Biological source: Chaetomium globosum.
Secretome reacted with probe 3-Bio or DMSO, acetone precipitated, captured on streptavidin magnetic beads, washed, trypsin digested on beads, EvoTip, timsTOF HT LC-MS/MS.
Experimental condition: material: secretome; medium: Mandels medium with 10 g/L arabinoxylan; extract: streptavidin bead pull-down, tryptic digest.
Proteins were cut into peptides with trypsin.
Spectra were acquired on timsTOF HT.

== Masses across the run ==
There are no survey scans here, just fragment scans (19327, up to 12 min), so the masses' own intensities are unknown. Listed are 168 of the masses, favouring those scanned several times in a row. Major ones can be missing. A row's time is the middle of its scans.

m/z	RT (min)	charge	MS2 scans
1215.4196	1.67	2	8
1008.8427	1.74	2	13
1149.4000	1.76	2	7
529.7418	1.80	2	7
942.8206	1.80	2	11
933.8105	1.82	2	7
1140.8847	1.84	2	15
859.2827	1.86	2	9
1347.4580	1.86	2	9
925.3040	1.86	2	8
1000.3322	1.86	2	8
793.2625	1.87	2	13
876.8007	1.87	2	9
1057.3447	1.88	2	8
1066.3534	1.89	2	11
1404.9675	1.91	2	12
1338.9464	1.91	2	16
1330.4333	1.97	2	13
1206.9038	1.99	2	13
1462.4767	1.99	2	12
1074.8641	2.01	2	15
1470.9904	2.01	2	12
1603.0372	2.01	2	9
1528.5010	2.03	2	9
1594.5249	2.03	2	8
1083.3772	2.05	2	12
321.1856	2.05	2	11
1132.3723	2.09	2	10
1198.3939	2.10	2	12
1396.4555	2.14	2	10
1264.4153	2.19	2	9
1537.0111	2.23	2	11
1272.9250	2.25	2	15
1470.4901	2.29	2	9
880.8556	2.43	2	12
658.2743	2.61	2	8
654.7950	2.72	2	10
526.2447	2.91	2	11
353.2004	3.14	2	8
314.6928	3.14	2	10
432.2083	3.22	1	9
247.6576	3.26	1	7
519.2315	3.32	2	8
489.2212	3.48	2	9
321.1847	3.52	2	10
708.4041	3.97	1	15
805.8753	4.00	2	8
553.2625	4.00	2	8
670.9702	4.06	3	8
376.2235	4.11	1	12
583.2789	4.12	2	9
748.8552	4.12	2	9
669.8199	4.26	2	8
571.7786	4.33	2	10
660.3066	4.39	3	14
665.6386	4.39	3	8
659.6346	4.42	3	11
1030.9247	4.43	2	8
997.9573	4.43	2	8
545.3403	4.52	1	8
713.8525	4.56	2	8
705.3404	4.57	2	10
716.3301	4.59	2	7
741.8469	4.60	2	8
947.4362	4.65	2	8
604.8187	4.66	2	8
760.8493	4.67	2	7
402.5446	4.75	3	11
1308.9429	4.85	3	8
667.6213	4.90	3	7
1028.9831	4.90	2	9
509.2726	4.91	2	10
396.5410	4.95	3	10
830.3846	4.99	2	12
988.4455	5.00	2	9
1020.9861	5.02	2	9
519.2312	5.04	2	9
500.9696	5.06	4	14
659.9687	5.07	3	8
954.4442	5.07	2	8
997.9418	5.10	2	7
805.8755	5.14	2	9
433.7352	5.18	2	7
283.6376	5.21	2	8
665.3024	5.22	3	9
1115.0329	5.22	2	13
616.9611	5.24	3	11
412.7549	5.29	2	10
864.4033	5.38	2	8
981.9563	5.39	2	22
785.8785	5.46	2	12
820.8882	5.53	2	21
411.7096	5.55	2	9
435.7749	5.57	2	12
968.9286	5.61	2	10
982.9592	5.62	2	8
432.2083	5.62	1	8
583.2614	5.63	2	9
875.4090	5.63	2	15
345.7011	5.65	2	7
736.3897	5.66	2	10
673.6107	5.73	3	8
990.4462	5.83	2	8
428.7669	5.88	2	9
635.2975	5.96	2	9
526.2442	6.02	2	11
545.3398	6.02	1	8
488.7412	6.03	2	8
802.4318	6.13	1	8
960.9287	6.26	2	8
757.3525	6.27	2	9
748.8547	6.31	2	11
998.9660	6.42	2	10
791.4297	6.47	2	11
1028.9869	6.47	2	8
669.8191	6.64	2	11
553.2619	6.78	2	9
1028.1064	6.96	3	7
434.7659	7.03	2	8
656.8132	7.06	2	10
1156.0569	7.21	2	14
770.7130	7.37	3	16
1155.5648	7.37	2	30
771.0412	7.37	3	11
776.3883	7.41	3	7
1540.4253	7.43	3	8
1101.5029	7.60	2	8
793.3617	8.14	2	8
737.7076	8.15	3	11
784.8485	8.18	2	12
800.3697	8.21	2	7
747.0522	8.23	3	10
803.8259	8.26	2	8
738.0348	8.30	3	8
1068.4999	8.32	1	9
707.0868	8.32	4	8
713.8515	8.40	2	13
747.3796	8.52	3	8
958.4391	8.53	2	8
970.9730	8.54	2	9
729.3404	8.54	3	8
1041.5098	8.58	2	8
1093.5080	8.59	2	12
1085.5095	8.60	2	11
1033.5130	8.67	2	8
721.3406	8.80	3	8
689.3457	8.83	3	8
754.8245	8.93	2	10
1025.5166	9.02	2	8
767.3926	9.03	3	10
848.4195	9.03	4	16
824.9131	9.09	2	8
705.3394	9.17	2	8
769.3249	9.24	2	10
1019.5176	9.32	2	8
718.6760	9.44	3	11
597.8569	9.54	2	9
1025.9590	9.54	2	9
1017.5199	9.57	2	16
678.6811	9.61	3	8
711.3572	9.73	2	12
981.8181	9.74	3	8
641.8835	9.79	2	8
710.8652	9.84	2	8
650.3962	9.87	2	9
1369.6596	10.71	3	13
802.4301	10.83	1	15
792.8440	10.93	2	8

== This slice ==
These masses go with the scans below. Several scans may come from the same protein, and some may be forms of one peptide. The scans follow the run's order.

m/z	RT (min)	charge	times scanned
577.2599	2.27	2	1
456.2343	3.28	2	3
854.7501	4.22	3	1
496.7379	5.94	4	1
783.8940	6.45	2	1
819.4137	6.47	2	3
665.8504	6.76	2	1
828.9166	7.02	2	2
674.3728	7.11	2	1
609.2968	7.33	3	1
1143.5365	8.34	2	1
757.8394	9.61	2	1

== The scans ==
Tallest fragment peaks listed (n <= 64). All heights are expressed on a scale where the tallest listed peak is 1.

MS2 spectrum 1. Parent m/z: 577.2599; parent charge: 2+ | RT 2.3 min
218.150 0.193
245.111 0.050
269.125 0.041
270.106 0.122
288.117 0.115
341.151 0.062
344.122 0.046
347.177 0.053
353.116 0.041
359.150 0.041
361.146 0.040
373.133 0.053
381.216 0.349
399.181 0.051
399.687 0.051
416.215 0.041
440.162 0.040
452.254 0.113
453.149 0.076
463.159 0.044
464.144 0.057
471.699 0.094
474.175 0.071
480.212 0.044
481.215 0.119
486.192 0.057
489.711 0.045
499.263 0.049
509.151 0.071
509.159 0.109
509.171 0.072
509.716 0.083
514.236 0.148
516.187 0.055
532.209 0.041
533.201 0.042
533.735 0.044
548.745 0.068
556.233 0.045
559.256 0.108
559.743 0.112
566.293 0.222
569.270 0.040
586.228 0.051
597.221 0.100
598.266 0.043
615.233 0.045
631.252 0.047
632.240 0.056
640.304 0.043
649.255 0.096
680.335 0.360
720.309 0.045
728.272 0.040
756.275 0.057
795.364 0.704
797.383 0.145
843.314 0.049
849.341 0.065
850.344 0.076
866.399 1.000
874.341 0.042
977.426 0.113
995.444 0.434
Best match: GTEADNNAYAK - 99%
Protein: Uncharacterized protein (CHGG_01484, Q2HE70)
Explained peaks: y(2) at 218.150; b(3)-H2O at 270.106; b(3) at 288.117; b(4)-H2O at 341.151; internal DNN at 344.122; b(4) at 359.150; y(3) at 381.216; y(4) at 452.254; b(5) at 474.175; y(9)-NH3^2 at 489.711; y(10)^2 at 548.745; y(5) at 566.293; y(6) at 680.335; b(8)-NH3 at 756.275; y(7) at 795.364; y(8) at 866.399; y(9)-H2O at 977.426; y(9) at 995.444

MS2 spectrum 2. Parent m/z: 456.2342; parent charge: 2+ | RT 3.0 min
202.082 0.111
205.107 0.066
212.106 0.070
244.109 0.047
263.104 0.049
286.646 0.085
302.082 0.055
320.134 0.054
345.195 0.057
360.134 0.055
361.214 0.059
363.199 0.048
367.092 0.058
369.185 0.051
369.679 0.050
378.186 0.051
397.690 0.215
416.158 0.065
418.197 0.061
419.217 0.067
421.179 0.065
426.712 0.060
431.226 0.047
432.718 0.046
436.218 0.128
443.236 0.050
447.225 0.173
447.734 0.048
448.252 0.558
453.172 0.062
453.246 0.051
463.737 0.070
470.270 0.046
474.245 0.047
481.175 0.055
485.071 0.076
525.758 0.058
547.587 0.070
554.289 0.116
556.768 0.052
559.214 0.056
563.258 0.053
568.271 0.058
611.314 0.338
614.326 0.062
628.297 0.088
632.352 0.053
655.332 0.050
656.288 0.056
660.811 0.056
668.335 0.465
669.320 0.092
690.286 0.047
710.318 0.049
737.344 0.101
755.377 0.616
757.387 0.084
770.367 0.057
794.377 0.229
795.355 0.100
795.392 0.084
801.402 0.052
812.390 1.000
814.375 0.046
Best match: VGSGYSSVR - 99%
Protein: alpha-1,2-Mannosidase (CHGG_09125, Q2GSC9)
Explained peaks: internal GSG at 202.082; y(3) at 361.214; y(7)-H2O^2 at 369.185; y(7)-NH3^2 at 369.679; y(7)^2 at 378.186; y(8)-H2O^2 at 397.690; y(4)-NH3 at 431.226; prec-H2O^2 at 447.225; y(4) at 448.252; y(5) at 611.314; y(6) at 668.335; b(8) at 737.344; y(7) at 755.377; y(8)-H2O at 794.377; y(8)-NH3 at 795.355; y(8) at 812.390

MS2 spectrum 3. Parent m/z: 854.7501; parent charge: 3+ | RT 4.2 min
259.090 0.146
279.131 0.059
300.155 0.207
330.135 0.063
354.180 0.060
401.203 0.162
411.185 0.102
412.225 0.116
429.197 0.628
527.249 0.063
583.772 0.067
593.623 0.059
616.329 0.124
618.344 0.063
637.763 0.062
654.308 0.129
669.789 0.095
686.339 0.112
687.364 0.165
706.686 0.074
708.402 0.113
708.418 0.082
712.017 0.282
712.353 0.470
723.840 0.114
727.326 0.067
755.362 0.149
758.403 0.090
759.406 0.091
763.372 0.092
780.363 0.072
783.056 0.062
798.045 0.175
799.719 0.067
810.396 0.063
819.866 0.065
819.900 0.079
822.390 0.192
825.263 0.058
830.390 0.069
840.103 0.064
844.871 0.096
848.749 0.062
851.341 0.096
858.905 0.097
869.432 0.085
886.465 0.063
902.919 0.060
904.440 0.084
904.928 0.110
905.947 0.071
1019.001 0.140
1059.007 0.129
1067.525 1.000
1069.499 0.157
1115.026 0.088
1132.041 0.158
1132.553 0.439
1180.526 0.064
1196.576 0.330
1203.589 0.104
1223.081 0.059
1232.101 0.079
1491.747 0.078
Best match: VAEEPQTAVEHPASTEQAAPTEAAK - 99%
Protein: AMP-activated protein kinase glycogen-binding domain-containing protein (CHGG_08682, Q2GTM2)
Explained peaks: internal EE at 259.090; b(3) at 300.155; y(4)-NH3 at 401.203; b(4)-H2O at 411.185; b(4) at 429.197; y(6) at 616.329; b(6) at 654.308; y(14)^2 at 686.339; y(7) at 687.364; b(14)^2 at 723.840; b(7) at 755.362; y(8) at 758.403; y(23)^3 at 798.045; y(16)-H2O^2 at 810.396; b(16)-NH3^2 at 830.390; prec-H2O^3 at 848.749; y(9)-NH3 at 869.432; y(9) at 886.465; b(17)^2 at 902.919; y(18)^2 at 904.440; y(20)^2 at 1019.001; y(21)-NH3^2 at 1059.007; y(21)^2 at 1067.525; y(22)^2 at 1132.041; y(23)^2 at 1196.576; y(12) at 1203.589; y(24)-H2O^2 at 1223.081; y(24)^2 at 1232.101

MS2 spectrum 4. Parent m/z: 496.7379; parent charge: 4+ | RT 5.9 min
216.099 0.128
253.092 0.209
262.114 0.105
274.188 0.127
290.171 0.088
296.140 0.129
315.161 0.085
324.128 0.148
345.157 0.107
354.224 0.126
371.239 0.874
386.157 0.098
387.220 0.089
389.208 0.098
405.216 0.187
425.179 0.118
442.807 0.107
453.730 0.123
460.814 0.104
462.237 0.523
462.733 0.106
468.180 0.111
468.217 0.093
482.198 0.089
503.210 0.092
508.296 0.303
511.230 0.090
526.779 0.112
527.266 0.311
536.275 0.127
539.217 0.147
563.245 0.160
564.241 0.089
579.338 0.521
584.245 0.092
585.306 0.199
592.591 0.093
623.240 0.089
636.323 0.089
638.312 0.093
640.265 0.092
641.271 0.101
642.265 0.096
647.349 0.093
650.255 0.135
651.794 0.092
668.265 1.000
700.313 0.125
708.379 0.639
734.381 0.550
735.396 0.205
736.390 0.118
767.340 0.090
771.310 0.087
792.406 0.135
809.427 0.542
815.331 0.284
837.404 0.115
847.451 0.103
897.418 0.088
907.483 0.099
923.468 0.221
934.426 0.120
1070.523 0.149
Best match: ADHTNEFVFNTEAHPVR - 99%
Protein: alpha-1,2-Mannosidase (CHGG_09125, Q2GSC9)
Explained peaks: internal TN at 216.099; internal DH at 253.092; y(2) at 274.188; y(5)^2 at 290.171; b(3) at 324.128; y(3) at 371.239; y(7)^2 at 405.216; b(4) at 425.179; y(8)-NH3^2 at 453.730; y(8)^2 at 462.237; internal DHTN at 468.180; internal HTNE at 482.198; y(4) at 508.296; y(9)-NH3^2 at 527.266; b(5) at 539.217; y(5) at 579.338; y(10)^2 at 585.306; a(6) at 640.265; b(6)-H2O at 650.255; b(6) at 668.265; y(6) at 708.379; y(7)-NH3 at 792.406; y(7) at 809.427; b(7) at 815.331; y(8) at 923.468; y(9) at 1070.523

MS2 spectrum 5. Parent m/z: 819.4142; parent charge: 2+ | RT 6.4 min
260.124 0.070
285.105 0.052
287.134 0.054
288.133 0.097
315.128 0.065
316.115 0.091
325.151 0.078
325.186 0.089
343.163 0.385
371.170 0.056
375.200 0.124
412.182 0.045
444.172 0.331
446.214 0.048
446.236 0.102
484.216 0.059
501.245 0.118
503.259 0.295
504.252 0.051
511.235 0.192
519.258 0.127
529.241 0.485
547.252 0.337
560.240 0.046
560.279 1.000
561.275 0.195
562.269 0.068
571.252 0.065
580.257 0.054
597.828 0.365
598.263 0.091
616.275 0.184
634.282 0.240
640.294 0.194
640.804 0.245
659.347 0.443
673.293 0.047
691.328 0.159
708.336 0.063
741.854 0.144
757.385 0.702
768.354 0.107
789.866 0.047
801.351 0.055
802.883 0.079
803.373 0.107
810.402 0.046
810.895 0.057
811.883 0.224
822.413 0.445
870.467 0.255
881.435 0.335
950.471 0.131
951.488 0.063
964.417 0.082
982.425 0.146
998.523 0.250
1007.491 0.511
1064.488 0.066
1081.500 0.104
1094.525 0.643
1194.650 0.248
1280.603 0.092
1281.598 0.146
Best match: AGGEEPVQLPVGEEAR - 90%
Protein: NAD-dependent epimerase/dehydratase domain-containing protein (CHGG_10132, Q2GPH2)
Explained peaks: a(4) at 287.134; b(4) at 315.128; internal GEE at 316.115; internal PVQ at 325.186; y(3) at 375.200; b(5) at 444.172; y(11)^2 at 597.828; b(7) at 640.294; y(7) at 757.385; b(8) at 768.354; prec-H2O^2 at 810.402; prec-NH3^2 at 810.895; y(8) at 870.467; b(9) at 881.435; y(9) at 998.523; y(11) at 1194.650

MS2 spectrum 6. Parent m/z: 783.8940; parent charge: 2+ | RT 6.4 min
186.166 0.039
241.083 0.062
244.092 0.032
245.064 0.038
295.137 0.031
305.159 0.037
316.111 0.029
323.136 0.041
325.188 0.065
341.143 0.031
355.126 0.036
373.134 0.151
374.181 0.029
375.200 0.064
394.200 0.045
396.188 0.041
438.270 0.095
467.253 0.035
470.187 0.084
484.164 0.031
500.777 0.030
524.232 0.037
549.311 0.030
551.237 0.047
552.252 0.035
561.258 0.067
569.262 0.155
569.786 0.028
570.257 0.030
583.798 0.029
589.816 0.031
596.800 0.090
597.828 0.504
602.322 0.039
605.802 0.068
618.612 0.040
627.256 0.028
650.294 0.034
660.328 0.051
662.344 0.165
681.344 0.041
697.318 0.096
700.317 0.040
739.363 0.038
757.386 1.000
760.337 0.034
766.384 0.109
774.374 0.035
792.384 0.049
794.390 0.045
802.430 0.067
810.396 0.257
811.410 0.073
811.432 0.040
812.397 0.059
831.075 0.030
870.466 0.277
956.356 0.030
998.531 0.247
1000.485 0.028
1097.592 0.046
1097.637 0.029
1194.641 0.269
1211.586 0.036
Against scan 5, this peptide measures about 71.04 Da lighter. Recurring here: scan 5's y(3), y(7), y(8), y(9), y(11) and y(11)^2. Shifted by that mass: that scan's b(4) to 244.092 (b(3) here), b(5) to 373.134 (b(4) here), b(7) to 569.262 (b(6) here), b(8) to 697.318 (b(7) here), b(9) to 810.396 (b(8) here).
Best match: GGEEPVQLPVGEEAR - 99%
Protein: NAD-dependent epimerase/dehydratase domain-containing protein (CHGG_10132, Q2GPH2)
Explained peaks: b(3) at 244.092; internal GEE at 316.111; internal PVQ at 325.188; b(4)-H2O at 355.126; b(4) at 373.134; y(3) at 375.200; internal PVQL at 438.270; b(5) at 470.187; y(10)^2 at 549.311; b(6)-H2O at 551.237; y(5) at 561.258; b(6) at 569.262; y(11)^2 at 597.828; y(6) at 660.328; y(12)^2 at 662.344; b(7) at 697.318; y(7)-H2O at 739.363; y(7) at 757.386; b(8)-H2O at 792.384; b(8) at 810.396; y(8) at 870.466; y(9) at 998.531; y(10) at 1097.592; y(11) at 1194.641

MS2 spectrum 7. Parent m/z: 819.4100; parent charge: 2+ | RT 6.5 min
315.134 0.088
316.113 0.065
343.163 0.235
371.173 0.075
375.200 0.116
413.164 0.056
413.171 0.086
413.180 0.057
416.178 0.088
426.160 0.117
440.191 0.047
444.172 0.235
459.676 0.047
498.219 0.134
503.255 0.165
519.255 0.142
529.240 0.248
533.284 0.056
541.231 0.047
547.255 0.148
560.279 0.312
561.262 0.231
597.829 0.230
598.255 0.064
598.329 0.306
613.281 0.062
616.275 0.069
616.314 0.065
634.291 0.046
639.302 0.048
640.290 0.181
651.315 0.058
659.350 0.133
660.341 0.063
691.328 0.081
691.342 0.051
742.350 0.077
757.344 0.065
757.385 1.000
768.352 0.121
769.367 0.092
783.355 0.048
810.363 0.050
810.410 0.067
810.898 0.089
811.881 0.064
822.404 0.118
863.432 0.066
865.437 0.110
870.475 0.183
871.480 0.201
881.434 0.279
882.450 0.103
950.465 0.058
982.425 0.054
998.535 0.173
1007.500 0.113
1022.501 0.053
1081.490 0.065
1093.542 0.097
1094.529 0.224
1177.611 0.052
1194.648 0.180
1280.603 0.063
Same precursor as scan 5 and at about the same time. Recurring here: that scan's b(8), b(9), y(3), y(7), y(8), y(9), y(11) and y(11)^2.
Best match: AGGEEPVQLPVGEEAR - 99%
Protein: NAD-dependent epimerase/dehydratase domain-containing protein (CHGG_10132, Q2GPH2)
Explained peaks: b(4) at 315.134; internal GEE at 316.113; y(3) at 375.200; internal GEEP at 413.171; a(5) at 416.178; b(5)-H2O at 426.160; b(5) at 444.172; b(6) at 541.231; y(5) at 561.262; y(11)^2 at 597.829; y(11)^2 M+1 at 598.329; b(7) at 640.290; y(6) at 660.341; y(7) at 757.385; b(8) at 768.352; prec-H2O^2 at 810.410; prec-NH3^2 at 810.898; b(9)-H2O at 863.432; y(8) at 870.475; y(8) M+1 at 871.480; b(9) at 881.434; y(9) at 998.535; y(11)-NH3 at 1177.611; y(11) at 1194.648

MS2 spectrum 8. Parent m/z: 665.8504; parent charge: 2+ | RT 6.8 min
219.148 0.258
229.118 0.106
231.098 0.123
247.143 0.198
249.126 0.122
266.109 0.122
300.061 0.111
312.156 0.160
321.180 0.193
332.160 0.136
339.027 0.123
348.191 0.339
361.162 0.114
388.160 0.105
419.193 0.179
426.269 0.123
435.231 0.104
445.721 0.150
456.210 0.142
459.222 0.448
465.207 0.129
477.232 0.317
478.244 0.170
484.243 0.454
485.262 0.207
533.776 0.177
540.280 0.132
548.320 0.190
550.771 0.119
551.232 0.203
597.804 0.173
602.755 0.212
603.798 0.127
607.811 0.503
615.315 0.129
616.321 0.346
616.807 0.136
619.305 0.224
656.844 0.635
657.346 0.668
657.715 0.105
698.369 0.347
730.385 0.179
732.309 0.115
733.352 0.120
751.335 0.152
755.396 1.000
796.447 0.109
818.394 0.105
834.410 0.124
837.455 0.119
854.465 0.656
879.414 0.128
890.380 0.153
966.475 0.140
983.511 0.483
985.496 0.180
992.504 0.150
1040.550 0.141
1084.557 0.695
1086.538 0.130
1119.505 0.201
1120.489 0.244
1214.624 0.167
Best match: VFTEVGTIYSSK - 99%
Protein: 1,3-beta-glucanosyltransferase (CHGG_10424, Q2GNN0)
Explained peaks: a(2) at 219.148; internal EV at 229.118; internal TE at 231.098; b(2) at 247.143; internal FT at 249.126; y(3) at 321.180; b(3) at 348.191; b(4)-H2O at 459.222; b(4) at 477.232; y(4) at 484.243; y(10)-H2O^2 at 533.776; y(11)-NH3^2 at 607.811; b(6)-H2O at 615.315; y(11)^2 at 616.321; prec-H2O^2 at 656.844; prec-NH3^2 at 657.346; y(6) at 698.369; y(7) at 755.396; y(8) at 854.465; y(9)-NH3 at 966.475; y(9) at 983.511; b(9)-H2O at 992.504; y(10) at 1084.557

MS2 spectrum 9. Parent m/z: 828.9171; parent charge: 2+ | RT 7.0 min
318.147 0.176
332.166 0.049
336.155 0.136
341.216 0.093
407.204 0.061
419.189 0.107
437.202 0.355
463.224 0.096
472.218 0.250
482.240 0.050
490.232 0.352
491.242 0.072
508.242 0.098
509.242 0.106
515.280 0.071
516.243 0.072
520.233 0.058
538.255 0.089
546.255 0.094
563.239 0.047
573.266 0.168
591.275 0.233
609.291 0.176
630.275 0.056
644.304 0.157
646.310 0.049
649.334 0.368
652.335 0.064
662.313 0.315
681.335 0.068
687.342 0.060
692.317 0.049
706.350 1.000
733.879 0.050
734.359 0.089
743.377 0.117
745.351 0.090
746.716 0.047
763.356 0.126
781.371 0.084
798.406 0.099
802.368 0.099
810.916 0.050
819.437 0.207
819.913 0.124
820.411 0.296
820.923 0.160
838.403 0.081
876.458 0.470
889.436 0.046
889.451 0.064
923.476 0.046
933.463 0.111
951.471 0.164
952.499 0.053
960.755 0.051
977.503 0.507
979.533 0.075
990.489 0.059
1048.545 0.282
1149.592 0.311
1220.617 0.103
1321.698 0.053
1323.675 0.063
Best match: ATYTATATGIGPETFR - 99%
Protein: alpha-1,2-Mannosidase (CHGG_09125, Q2GSC9)
Explained peaks: b(3)-H2O at 318.147; b(3) at 336.155; b(4)-H2O at 419.189; b(4) at 437.202; b(5)-H2O at 490.232; b(5) at 508.242; b(6)-H2O at 591.275; b(6) at 609.291; y(5) at 649.334; y(13)-H2O^2 at 652.335; b(7)-H2O at 662.313; y(6) at 706.350; y(14)-H2O^2 at 733.879; y(14)-NH3^2 at 734.359; b(8)-H2O at 763.356; b(8) at 781.371; y(7) at 819.437; prec-H2O^2 at 819.913; prec-NH3^2 at 820.411; b(9) at 838.403; y(8) at 876.458; b(10)-H2O at 933.463; b(10) at 951.471; y(9) at 977.503; b(11)-H2O at 990.489; y(10) at 1048.545; y(11) at 1149.592; y(12) at 1220.617; y(13) at 1321.698

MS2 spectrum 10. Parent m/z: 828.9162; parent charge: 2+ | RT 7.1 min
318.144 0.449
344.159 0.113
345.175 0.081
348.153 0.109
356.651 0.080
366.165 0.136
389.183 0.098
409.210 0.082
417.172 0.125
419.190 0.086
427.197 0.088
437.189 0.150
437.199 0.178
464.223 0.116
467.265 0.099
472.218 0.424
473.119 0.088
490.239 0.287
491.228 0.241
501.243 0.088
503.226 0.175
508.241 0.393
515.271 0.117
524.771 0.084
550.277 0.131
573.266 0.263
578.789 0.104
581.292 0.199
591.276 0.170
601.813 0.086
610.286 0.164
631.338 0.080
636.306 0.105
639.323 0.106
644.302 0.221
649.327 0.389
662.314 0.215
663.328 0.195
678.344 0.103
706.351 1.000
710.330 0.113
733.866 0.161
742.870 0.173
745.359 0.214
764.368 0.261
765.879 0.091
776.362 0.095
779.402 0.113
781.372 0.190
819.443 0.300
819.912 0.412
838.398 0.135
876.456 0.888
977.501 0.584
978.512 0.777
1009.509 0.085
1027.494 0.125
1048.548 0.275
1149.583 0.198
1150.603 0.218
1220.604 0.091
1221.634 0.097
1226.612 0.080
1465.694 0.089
Same precursor as scan 9 and at about the same time. The peaks in common include scan 9's y(5), y(6), y(7), y(8), y(9), y(10), y(11) and y(12).
Best match: ATYTATATGIGPETFR - 99%
Protein: alpha-1,2-Mannosidase (CHGG_09125, Q2GSC9)
Explained peaks: b(3)-H2O at 318.144; internal TATA at 345.175; internal TYT-H2O at 348.153; internal TYT at 366.165; a(4) at 409.210; b(4)-H2O at 419.190; b(4) at 437.199; b(5)-H2O at 490.239; b(5) at 508.241; y(10)^2 at 524.771; b(6)-H2O at 591.276; y(12)-H2O^2 at 601.813; y(5) at 649.327; b(7)-H2O at 662.314; y(6) at 706.351; y(14)-H2O^2 at 733.866; y(14)^2 at 742.870; b(8) at 781.372; y(7) at 819.443; prec-H2O^2 at 819.912; b(9) at 838.398; y(8) at 876.456; y(9) at 977.501; y(10) at 1048.548; y(11) at 1149.583; y(12) at 1220.604

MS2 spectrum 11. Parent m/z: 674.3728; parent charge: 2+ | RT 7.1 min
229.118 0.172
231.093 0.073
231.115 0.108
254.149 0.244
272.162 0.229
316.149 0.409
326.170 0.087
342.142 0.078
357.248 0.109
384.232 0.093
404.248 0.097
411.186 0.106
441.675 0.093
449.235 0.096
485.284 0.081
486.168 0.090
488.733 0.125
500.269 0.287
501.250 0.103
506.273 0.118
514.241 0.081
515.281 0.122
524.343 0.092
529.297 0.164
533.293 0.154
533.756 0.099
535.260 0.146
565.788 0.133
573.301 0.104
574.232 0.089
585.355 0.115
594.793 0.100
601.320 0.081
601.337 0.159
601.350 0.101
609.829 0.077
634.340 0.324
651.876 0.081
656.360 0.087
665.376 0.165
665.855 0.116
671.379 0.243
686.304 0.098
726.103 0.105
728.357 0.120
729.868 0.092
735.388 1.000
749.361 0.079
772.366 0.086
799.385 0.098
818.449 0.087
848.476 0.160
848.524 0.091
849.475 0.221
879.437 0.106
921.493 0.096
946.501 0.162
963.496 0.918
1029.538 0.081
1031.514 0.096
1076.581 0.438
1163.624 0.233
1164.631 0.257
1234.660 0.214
Best match: IASIDITTEGSLK - 99%
Protein: RRM domain-containing protein (CHGG_08879, Q2GT25)
Explained peaks: internal ID at 229.118; b(3)-H2O at 254.149; b(3) at 272.162; internal SID at 316.149; y(4) at 404.248; b(5) at 500.269; y(5)-H2O at 515.281; y(5) at 533.293; y(11)-H2O^2 at 573.301; y(6) at 634.340; prec-H2O^2 at 665.376; prec-NH3^2 at 665.855; y(7) at 735.388; y(8) at 848.476; y(9) at 963.496; y(10) at 1076.581; y(11) at 1163.624; y(11) M+1 at 1164.631; y(12) at 1234.660

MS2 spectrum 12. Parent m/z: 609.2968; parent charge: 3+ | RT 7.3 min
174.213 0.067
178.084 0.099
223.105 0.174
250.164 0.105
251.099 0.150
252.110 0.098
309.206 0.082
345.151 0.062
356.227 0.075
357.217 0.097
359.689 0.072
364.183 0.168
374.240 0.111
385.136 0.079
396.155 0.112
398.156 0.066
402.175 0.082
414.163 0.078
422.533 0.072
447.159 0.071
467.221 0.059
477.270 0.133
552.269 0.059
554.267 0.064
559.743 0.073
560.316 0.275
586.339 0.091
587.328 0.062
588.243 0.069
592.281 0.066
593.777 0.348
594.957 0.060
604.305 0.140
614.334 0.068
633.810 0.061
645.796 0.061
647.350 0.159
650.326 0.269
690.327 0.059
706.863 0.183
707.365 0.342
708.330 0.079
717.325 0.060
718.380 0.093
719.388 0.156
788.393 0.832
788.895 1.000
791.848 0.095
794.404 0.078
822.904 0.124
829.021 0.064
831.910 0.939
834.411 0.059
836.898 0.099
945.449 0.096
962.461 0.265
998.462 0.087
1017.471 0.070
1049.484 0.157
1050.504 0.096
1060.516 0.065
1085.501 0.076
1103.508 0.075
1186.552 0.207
Best match: YSYLIHSEDASWQVK - 99%
Protein: alpha-1,2-Mannosidase (CHGG_09125, Q2GSC9)
Explained peaks: a(2) at 223.105; b(2) at 251.099; y(3)-H2O at 356.227; y(3)-NH3 at 357.217; y(3) at 374.240; b(3)-H2O at 396.155; internal SWQ at 402.175; b(3) at 414.163; internal IHSE at 467.221; internal SYLI at 477.270; y(4) at 560.316; y(10)^2 at 593.777; y(5) at 647.350; y(11)^2 at 650.326; y(12)^2 at 706.863; y(6) at 718.380; y(13)^2 at 788.393; y(13)^2 M+1 at 788.895; y(14)-H2O^2 at 822.904; y(14)^2 at 831.910; y(8)-NH3 at 945.449; y(8) at 962.461; y(9) at 1049.484; y(10) at 1186.552

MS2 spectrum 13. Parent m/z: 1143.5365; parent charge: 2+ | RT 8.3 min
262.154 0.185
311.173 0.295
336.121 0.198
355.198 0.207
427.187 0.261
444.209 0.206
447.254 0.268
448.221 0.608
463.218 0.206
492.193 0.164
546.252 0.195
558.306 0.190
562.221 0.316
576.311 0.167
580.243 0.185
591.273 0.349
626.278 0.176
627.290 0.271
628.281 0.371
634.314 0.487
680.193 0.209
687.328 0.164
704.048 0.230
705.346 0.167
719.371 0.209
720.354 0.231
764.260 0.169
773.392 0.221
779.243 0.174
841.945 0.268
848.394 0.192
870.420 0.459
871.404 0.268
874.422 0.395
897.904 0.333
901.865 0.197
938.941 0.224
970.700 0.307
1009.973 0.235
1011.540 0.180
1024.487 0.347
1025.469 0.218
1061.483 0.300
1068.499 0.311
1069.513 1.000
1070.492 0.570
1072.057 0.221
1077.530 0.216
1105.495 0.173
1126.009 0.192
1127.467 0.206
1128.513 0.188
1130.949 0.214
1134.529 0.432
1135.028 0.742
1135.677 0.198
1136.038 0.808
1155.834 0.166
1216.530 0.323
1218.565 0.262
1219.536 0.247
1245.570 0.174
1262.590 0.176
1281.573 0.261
Best match: QSIDFISTNAGQGDFASVDASR - 90%
Protein: Uncharacterized protein (CHGG_01448, Q2HEA6)
Explained peaks: y(2) at 262.154; b(3)-H2O at 311.173; b(4)-NH3 at 427.187; b(4) at 444.209; y(4) at 448.221; internal SIDF at 463.218; b(5) at 591.273; y(6) at 634.314; b(6)-NH3 at 687.328; y(7) at 705.346; b(7)-H2O at 773.392; y(17)^2 at 848.394; b(8)-H2O at 874.422; y(10) at 1024.487; y(21)-H2O^2 at 1070.492; b(10) at 1077.530; b(11) at 1134.529; prec-NH3^2 at 1135.028; b(12)-NH3 at 1245.570; b(12) at 1262.590

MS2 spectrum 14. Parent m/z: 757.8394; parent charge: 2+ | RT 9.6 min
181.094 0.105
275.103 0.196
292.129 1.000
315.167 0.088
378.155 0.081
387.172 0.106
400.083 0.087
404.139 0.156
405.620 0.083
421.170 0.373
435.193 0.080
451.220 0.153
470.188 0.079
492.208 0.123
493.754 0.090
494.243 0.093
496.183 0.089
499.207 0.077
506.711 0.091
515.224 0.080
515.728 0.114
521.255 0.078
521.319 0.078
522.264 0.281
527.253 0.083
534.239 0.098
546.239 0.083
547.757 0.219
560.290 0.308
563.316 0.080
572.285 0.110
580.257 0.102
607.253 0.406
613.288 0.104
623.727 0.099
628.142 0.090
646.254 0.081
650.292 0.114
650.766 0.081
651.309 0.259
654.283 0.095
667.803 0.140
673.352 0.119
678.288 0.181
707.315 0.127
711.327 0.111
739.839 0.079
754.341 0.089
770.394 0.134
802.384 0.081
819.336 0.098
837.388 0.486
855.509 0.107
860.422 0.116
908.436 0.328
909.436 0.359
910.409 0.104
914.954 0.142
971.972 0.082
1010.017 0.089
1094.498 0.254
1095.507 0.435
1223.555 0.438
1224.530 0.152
Best match: YQEWAWEAFER - 99%
Protein: alpha-1,2-Mannosidase (CHGG_09125, Q2GSC9)
Explained peaks: b(2)-NH3 at 275.103; b(2) at 292.129; b(3)-NH3 at 404.139; b(3) at 421.170; internal QEWA at 515.224; y(4) at 522.264; y(8)^2 at 547.757; b(4) at 607.253; a(5) at 650.292; y(5) at 651.309; y(10)-NH3^2 at 667.803; b(5) at 678.288; y(6) at 837.388; y(7) at 908.436; y(7) M+1 at 909.436; y(8) at 1094.498; y(9) at 1223.555

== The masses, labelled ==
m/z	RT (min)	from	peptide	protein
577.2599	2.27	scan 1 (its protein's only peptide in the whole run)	GTEADNNAYAK	Uncharacterized protein (Q2HE70) (rests on one peptide)
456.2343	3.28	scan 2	VGSGYSSVR	alpha-1,2-Mannosidase (Q2GSC9)
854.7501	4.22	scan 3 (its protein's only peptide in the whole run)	VAEEPQTAVEHPASTEQAAPTEAAK	AMP-activated protein kinase glycogen-binding domain-containing protein (Q2GTM2) (rests on one peptide)
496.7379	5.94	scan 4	ADHTNEFVFNTEAHPVR	alpha-1,2-Mannosidase (Q2GSC9)
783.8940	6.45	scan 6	GGEEPVQLPVGEEAR	NAD-dependent epimerase/dehydratase domain-containing protein (Q2GPH2)
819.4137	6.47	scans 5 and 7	AGGEEPVQLPVGEEAR	NAD-dependent epimerase/dehydratase domain-containing protein (Q2GPH2)
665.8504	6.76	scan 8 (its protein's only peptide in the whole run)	VFTEVGTIYSSK	1,3-beta-glucanosyltransferase (Q2GNN0) (rests on one peptide)
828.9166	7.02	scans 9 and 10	ATYTATATGIGPETFR	alpha-1,2-Mannosidase (Q2GSC9)
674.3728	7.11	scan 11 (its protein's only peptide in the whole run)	IASIDITTEGSLK	RRM domain-containing protein (Q2GT25) (rests on one peptide)
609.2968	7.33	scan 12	YSYLIHSEDASWQVK	alpha-1,2-Mannosidase (Q2GSC9)
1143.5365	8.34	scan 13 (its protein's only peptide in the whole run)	QSIDFISTNAGQGDFASVDASR	Uncharacterized protein (Q2HEA6) (rests on one peptide)
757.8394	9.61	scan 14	YQEWAWEAFER	alpha-1,2-Mannosidase (Q2GSC9)

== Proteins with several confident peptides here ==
- Scans 2, 4, 9, 10, 12 and 14: 5 peptides of alpha-1,2-Mannosidase (CHGG_09125, Q2GSC9). These scans cover residues 390-405, 463-473, 480-488 and 513-544 of its 554 residues.
- Scans 5, 6 and 7: 2 peptides of NAD-dependent epimerase/dehydratase domain-containing protein (CHGG_10132, Q2GPH2). These scans cover residues 195-210 of its 321 residues.